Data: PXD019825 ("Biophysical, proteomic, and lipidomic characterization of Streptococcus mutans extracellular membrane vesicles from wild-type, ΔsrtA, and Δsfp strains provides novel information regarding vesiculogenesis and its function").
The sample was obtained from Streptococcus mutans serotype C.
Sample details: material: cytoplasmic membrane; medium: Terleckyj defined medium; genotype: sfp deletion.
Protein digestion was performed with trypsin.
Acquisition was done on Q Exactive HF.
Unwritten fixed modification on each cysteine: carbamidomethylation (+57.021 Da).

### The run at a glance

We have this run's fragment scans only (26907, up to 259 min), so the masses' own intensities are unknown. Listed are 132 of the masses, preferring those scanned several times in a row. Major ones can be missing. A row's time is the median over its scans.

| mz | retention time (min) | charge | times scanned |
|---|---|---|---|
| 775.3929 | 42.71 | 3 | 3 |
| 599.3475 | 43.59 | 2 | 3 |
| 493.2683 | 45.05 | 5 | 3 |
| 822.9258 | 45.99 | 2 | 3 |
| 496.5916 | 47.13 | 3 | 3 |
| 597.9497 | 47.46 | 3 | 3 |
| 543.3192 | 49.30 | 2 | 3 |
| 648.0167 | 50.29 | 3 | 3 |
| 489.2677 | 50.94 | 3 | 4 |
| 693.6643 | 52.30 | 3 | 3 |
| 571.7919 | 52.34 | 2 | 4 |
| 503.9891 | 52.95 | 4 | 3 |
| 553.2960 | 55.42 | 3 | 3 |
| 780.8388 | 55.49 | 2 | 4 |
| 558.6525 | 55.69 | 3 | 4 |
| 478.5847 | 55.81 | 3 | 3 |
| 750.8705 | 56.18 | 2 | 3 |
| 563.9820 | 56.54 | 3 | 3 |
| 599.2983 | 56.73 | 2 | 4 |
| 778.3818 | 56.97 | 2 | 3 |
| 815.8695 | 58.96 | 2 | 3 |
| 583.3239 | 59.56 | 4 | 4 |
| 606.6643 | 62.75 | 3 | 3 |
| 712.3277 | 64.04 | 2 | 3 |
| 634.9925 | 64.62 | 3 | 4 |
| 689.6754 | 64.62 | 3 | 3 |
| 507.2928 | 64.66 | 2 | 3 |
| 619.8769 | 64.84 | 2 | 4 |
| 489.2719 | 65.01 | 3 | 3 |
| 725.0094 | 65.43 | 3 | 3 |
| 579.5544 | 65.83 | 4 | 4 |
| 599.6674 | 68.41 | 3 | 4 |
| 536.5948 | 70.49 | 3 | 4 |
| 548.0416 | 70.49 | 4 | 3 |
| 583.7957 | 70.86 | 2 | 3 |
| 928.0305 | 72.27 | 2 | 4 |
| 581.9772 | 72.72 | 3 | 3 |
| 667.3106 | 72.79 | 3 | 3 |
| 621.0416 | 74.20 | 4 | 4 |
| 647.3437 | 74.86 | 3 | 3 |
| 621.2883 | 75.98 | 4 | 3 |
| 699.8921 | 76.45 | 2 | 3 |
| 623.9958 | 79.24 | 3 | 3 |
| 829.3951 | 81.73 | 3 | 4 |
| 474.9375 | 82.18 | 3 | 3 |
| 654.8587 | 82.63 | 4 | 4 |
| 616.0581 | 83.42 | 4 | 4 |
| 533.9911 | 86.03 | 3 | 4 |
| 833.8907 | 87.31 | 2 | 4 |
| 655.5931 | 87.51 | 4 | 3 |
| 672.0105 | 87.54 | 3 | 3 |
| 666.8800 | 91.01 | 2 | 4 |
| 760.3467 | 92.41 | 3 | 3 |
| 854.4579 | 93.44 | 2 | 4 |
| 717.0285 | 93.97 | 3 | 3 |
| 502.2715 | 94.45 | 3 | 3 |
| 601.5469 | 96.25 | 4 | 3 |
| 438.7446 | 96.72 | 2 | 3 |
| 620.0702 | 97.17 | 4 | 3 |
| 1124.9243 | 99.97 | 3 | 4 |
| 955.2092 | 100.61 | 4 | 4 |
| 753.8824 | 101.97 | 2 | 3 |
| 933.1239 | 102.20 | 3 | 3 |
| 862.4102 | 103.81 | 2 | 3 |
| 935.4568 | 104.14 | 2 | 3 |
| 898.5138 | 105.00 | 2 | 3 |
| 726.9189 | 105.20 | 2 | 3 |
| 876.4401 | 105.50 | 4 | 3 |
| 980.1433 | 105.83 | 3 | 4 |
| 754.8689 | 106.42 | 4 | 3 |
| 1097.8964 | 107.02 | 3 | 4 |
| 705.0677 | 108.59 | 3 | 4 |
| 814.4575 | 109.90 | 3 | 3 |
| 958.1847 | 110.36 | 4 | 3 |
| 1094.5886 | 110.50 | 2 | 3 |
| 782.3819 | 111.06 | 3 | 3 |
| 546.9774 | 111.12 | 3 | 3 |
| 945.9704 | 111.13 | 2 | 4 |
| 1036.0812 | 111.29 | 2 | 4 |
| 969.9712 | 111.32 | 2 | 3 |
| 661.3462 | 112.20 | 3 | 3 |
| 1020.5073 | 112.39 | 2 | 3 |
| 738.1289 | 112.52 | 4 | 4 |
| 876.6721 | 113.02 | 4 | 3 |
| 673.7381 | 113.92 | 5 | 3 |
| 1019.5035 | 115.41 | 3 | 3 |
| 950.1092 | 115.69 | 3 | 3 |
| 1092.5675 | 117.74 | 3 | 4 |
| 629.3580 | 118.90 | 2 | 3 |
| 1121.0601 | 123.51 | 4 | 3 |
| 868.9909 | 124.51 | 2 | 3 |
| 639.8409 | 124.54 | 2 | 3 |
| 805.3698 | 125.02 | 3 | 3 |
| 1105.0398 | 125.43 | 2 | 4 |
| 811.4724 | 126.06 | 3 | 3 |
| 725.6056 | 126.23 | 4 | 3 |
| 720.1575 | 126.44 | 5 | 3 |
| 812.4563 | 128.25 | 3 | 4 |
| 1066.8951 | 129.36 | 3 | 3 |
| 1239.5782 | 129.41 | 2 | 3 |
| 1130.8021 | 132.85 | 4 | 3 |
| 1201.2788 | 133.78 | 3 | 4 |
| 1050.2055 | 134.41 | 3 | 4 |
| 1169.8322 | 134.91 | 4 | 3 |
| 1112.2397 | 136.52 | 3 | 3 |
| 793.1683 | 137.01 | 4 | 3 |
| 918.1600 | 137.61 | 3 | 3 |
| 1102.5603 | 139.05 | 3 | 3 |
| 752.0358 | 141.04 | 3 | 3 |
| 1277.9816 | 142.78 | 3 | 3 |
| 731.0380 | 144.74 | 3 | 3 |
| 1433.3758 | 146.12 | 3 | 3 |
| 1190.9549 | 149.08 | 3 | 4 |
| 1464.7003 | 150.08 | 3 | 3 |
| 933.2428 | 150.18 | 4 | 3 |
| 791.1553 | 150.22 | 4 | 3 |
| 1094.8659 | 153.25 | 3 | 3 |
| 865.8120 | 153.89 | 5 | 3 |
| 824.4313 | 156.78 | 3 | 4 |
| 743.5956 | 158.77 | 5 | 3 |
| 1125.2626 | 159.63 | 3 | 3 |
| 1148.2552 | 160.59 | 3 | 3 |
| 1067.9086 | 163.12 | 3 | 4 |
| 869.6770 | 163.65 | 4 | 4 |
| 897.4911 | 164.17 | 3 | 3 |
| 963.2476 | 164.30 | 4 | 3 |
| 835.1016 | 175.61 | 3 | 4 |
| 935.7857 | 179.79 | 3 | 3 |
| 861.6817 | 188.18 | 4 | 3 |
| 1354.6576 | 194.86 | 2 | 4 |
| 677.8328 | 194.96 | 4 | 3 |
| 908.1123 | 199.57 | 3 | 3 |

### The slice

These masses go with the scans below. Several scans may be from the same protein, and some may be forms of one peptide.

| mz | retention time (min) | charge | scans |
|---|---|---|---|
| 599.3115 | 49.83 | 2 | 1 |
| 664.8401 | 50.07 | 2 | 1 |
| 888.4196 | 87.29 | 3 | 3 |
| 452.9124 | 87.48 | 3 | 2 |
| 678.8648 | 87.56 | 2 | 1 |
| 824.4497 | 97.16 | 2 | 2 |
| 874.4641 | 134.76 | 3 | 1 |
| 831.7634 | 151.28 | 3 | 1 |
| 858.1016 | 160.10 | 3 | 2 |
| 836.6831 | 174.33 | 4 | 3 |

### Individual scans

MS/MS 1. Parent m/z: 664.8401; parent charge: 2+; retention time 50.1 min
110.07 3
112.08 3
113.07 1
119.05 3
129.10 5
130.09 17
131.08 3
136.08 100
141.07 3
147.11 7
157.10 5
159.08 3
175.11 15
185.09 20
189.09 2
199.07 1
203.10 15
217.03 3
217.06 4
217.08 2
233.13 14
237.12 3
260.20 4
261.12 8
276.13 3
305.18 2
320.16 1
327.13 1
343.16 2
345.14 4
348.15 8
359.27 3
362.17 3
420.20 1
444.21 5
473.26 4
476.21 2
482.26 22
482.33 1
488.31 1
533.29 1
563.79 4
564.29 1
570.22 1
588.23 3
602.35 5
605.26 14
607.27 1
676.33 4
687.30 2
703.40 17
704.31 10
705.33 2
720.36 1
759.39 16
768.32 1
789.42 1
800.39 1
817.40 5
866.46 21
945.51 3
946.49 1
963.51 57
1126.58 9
ID: TTYPYTNEVLK 0.99
From: NAD-dependent succinate-semialdehyde dehydrogenase (IGS65_007430, A0AAX1K196)
Assignments: 136.08 [Imm-Y], 963.51 [y8], 482.26 [y8^2+], 866.46 [y7], 185.09 [b2-H2O], 130.09 [y1-NH3], 703.40 [y6], 203.10 [b2], 175.11 [a2], 605.26 [internal PYTNE], 233.13 [internal YP-CO], 1126.58 [y9], 348.15 [b3-H2O], 261.12 [internal YP], 147.11 [y1], 129.10 [y1-H2O], 444.21 [internal TNEV], 602.35 [y5], 260.20 [y2], 473.26 [y8-H2O^2+], 345.14 [internal TNE], 563.79 [y9^2+], 362.17 [internal TYP], 359.27 [y3], 945.51 [y8-H2O], 343.16 [internal NEV], 476.21 [internal PYTN], 946.49 [y8-NH3], 488.31 [y4], 327.13 [internal TNE-H2O]

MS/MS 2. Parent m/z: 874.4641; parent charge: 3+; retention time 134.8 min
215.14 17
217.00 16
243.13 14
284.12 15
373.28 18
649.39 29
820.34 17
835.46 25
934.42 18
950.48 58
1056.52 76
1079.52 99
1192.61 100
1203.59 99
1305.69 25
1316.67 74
ID: KSALELGGNDAFLILEDADFELLK 0.90
From: NAD-dependent succinate-semialdehyde dehydrogenase (IGS65_007430, A0AAX1K196)
Assignments: 1192.61 [y10], 1203.59 [b12], 1079.52 [y9], 1056.52 [b11], 1316.67 [b13], 950.48 [y8], 649.39 [y5], 835.46 [y7], 1305.69 [y11], 373.28 [y3], 215.14 [internal LE-CO], 243.13 [internal LE]

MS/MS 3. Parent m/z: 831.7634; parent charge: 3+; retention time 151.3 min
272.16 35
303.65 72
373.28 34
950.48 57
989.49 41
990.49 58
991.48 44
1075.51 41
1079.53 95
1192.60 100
Against scan 2, this peptide measures about 128.10 Da lighter. Recurring here: scan 2's y3, y8, y9 and y10. Shifted by that mass: scan 2's b12 to 1075.51 (b11 here).
ID: SALELGGNDAFLILEDADFELLK 0.90
From: NAD-dependent succinate-semialdehyde dehydrogenase (IGS65_007430, A0AAX1K196)
Assignments: 1192.60 [y10], 1079.53 [y9], 990.49 [y18^2+], 950.48 [y8], 1075.51 [b11], 272.16 [b3], 373.28 [y3]

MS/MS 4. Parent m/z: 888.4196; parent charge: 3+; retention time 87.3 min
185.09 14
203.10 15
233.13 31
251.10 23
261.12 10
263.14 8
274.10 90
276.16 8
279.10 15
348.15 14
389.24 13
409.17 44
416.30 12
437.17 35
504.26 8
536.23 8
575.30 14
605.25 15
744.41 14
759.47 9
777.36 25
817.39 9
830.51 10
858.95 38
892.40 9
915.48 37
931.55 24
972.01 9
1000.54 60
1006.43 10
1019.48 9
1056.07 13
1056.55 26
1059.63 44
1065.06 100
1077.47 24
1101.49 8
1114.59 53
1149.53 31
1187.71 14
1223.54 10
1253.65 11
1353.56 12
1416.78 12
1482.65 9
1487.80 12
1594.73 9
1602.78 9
ID: TTYPYTNEVLKEFANN(+0.98)SDADLEK 0.85; or TTYPYTNEVLKEFAN(+0.98)NSDADLEK 0.10
Same sequence; the site is what is uncertain.
From: NAD-dependent succinate-semialdehyde dehydrogenase (IGS65_007430, A0AAX1K196)
Assignments, taking the likeliest candidate: 274.10 [internal SDA], 1149.53 [y20^2+], 777.36 [y7], 1077.47 [y10], 605.25 [internal PYTNE], 203.10 [b2], 348.15 [b3-H2O], 575.30 [y5], 185.09 [b2-H2O], 389.24 [y3], 1353.56 [y12], 1006.43 [y9], 1019.48 [y18^2+], 892.40 [y8], 1594.73 [y14], 276.16 [y2], 504.26 [y4]

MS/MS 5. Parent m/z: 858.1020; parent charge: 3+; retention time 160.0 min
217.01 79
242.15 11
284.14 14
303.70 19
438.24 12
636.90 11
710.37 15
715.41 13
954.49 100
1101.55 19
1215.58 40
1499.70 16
ID: QAVGVLFMVEPWNFPFYQIMR 0.90
From: NAD-dependent succinate-semialdehyde dehydrogenase (IGS65_007430, A0AAX1K196)
Assignments: 954.49 [y7], 1215.58 [y9], 1101.55 [y8], 710.37 [y5], 284.14 [internal PW], 715.41 [b7], 438.24 [b5-NH3], 242.15 [internal QI]

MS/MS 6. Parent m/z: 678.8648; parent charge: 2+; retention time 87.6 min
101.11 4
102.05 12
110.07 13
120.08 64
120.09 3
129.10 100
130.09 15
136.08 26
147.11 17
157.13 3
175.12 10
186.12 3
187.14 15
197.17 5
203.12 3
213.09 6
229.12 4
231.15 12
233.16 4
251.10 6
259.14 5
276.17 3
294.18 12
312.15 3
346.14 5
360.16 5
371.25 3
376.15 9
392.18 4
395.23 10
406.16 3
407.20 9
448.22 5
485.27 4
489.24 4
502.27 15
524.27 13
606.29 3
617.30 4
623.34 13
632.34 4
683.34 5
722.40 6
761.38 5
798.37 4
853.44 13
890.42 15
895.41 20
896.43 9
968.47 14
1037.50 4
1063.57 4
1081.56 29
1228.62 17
ID: KFLDMVVETFK 0.99
From: NAD-dependent succinate-semialdehyde dehydrogenase (IGS65_007430, A0AAX1K196)
Assignments: 129.10 [y1-H2O], 120.08 [Imm-F], 1081.56 [y9], 147.11 [y1], 1228.62 [y10], 130.09 [y1-NH3], 968.47 [y8], 623.34 [y5], 524.27 [y4], 853.44 [y7], 294.18 [y2], 102.05 [Imm-E], 395.23 [y3], 722.40 [y6], 360.16 [internal LDM], 259.14 [b2-NH3], 346.14 [internal DMV], 617.30 [b5-H2O], 101.11 [a1], 229.12 [internal LD], 276.17 [b2], 606.29 [y10-NH3^2+], 371.25 [b3-H2O]

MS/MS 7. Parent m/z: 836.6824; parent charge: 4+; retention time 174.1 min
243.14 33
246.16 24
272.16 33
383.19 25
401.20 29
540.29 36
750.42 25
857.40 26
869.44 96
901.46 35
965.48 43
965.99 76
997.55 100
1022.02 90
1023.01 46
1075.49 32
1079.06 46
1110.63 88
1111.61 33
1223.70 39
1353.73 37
ID: SALELGGNDAFLILEDADFELLKDTIFFAR 0.90
From: NAD-dependent succinate-semialdehyde dehydrogenase (IGS65_007430, A0AAX1K196)
Assignments: 997.55 [y8], 869.44 [y7], 1022.02 [y17^2+], 1110.63 [y9], 965.99 [y16^2+ iso1], 965.48 [y16^2+], 1223.70 [y10], 540.29 [y4], 272.16 [b3], 243.14 [internal LE], 401.20 [b4], 857.40 [b9], 383.19 [b4-H2O], 750.42 [y12^2+], 246.16 [y2]

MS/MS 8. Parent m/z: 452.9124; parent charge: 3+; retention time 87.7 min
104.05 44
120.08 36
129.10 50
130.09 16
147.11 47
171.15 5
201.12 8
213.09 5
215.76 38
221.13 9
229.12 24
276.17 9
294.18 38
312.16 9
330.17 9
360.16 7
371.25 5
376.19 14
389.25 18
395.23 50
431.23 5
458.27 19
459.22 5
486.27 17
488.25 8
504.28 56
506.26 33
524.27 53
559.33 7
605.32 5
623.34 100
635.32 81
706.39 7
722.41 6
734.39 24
Same neutral mass as scan 6, at another charge and at about the same time. The peaks in common include that scan's b2, y1, y2, y3, y4, y5 and y6.
ID: KFLDMVVETFK 0.99
From: NAD-dependent succinate-semialdehyde dehydrogenase (IGS65_007430, A0AAX1K196)
Assignments: 623.34 [y5], 635.32 [b5], 504.28 [b4], 524.27 [y4], 395.23 [y3], 129.10 [y1-H2O], 147.11 [y1], 104.05 [Imm-M], 294.18 [y2], 120.08 [Imm-F], 506.26 [y4-H2O], 734.39 [b6], 229.12 [internal LD], 389.25 [b3], 486.27 [b4-H2O], 130.09 [y1-NH3], 376.19 [internal FLD], 276.17 [b2], 330.17 [internal VET], 312.16 [internal VET-H2O], 201.12 [internal LD-CO], 706.39 [a6], 360.16 [internal LDM], 722.41 [y6], 605.32 [y5-H2O], 371.25 [b3-H2O]

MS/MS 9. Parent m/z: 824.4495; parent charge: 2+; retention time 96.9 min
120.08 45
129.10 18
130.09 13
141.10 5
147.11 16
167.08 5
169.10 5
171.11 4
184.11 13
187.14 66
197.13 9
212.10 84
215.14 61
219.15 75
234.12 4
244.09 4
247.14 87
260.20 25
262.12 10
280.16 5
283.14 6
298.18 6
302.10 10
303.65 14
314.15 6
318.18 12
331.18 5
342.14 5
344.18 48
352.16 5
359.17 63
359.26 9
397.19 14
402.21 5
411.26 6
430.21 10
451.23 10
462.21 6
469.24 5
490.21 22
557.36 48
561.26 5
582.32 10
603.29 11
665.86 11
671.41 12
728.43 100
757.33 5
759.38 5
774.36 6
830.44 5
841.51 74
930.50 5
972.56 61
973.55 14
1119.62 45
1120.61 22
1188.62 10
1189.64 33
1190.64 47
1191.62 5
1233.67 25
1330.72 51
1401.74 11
ID: VFAPNFMIGNPTVLK 0.99
From: NAD-dependent succinate-semialdehyde dehydrogenase (IGS65_007430, A0AAX1K196)
Assignments: 728.43 [y7], 247.14 [b2], 212.10 [internal PN], 219.15 [a2], 841.51 [y8], 359.17 [internal PNF], 972.56 [y9], 1330.72 [y12], 557.36 [y5], 120.08 [Imm-F], 1119.62 [y10], 1233.67 [y11], 260.20 [y2], 490.21 [internal PNFM], 129.10 [y1-H2O], 147.11 [y1], 184.11 [internal PN-CO], 130.09 [y1-NH3], 671.41 [y6], 318.18 [b3], 1401.74 [y13], 665.86 [y12^2+], 603.29 [internal PNFMI], 262.12 [internal NF], 430.21 [internal FAPN], 359.26 [y3], 283.14 [internal APN], 411.26 [internal PTVL], 298.18 [internal PTV], 280.16 [internal PTV-H2O], 169.10 [internal AP], 141.10 [internal AP-CO], 234.12 [internal NF-CO], 171.11 [internal IG]

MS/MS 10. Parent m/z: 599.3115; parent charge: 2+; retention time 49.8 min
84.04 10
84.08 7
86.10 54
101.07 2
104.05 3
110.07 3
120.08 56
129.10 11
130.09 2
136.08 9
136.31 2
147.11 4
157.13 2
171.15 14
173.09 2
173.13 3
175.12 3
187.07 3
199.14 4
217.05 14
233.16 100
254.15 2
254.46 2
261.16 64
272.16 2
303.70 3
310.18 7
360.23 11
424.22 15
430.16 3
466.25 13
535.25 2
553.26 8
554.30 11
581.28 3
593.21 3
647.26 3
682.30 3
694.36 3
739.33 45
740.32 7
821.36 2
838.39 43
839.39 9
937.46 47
ID: FIVVGEENYK 0.99
From: NAD-dependent succinate-semialdehyde dehydrogenase (IGS65_007430, A0AAX1K196)
Assignments: 233.16 [a2], 261.16 [b2], 120.08 [Imm-F], 86.10 [Imm-L/I], 937.46 [y8], 739.33 [y6], 838.39 [y7], 424.22 [y3], 171.15 [internal VV-CO], 360.23 [b3], 129.10 [y1-H2O], 84.04 [Imm-E-H2O], 136.08 [Imm-Y], 553.26 [y4], 310.18 [y2], 84.08 [Imm-K-NH3], 199.14 [internal VV], 147.11 [y1], 187.07 [internal GE], 430.16 [internal GEEN], 821.36 [y7-NH3], 535.25 [y4-H2O], 130.09 [y1-NH3]

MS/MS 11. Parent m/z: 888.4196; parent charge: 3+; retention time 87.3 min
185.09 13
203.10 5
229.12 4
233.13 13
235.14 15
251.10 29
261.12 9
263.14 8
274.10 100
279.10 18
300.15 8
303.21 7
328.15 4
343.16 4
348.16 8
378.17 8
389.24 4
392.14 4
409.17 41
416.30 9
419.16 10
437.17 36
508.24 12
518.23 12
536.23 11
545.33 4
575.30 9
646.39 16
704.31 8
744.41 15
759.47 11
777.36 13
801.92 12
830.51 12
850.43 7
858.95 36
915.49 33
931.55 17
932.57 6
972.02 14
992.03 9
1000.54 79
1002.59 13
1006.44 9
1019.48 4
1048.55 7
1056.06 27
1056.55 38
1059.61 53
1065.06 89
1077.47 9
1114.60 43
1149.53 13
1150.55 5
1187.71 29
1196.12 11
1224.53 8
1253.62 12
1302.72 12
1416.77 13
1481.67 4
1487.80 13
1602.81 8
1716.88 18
Same precursor as scan 4 and at about the same time. Shared peaks include scan 4's b2, y3, y5, y7, y9, y10, y18^2+ and y20^2+.
ID: TTYPYTNEVLKEFANN(+0.98)SDADLEK 0.55; or TTYPYTNEVLKEFAN(+0.98)NSDADLEK 0.35
Same sequence; the site is what is uncertain.
From: NAD-dependent succinate-semialdehyde dehydrogenase (IGS65_007430, A0AAX1K196)
Assignments, taking the likeliest candidate: 185.09 [b2-H2O], 777.36 [y7], 1149.53 [y20^2+], 1077.47 [y10], 575.30 [y5], 1006.44 [y9], 348.16 [b3-H2O], 1224.53 [y11], 203.10 [b2], 1481.67 [y13], 389.24 [y3], 1019.48 [y18^2+]

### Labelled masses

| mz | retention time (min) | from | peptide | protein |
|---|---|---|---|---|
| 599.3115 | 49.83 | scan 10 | FIVVGEENYK | NAD-dependent succinate-semialdehyde dehydrogenase (A0AAX1K196) |
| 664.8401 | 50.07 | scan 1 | TTYPYTNEVLK | NAD-dependent succinate-semialdehyde dehydrogenase (A0AAX1K196) |
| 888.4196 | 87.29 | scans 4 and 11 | TTYPYTNEVLKEFANN(+0.98)SDADLEK (site uncertain) | NAD-dependent succinate-semialdehyde dehydrogenase (A0AAX1K196) |
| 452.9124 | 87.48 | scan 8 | KFLDMVVETFK | NAD-dependent succinate-semialdehyde dehydrogenase (A0AAX1K196) |
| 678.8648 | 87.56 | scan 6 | KFLDMVVETFK | NAD-dependent succinate-semialdehyde dehydrogenase (A0AAX1K196) |
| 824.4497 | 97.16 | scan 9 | VFAPNFMIGNPTVLK | NAD-dependent succinate-semialdehyde dehydrogenase (A0AAX1K196) |
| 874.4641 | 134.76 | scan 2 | KSALELGGNDAFLILEDADFELLK | NAD-dependent succinate-semialdehyde dehydrogenase (A0AAX1K196) |
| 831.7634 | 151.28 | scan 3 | SALELGGNDAFLILEDADFELLK | NAD-dependent succinate-semialdehyde dehydrogenase (A0AAX1K196) |
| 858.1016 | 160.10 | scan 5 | QAVGVLFMVEPWNFPFYQIMR | NAD-dependent succinate-semialdehyde dehydrogenase (A0AAX1K196) |
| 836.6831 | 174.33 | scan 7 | SALELGGNDAFLILEDADFELLKDTIFFAR | NAD-dependent succinate-semialdehyde dehydrogenase (A0AAX1K196) |

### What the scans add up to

- Scans 1, 2, 3, 4, 5, 6, 7, 8, 9, 10 and 11: 9 peptides of NAD-dependent succinate-semialdehyde dehydrogenase (IGS65_007430, A0AAX1K196). These scans cover residues 5-27, 120-155, 225-255 and 269-289 of its 458 residues.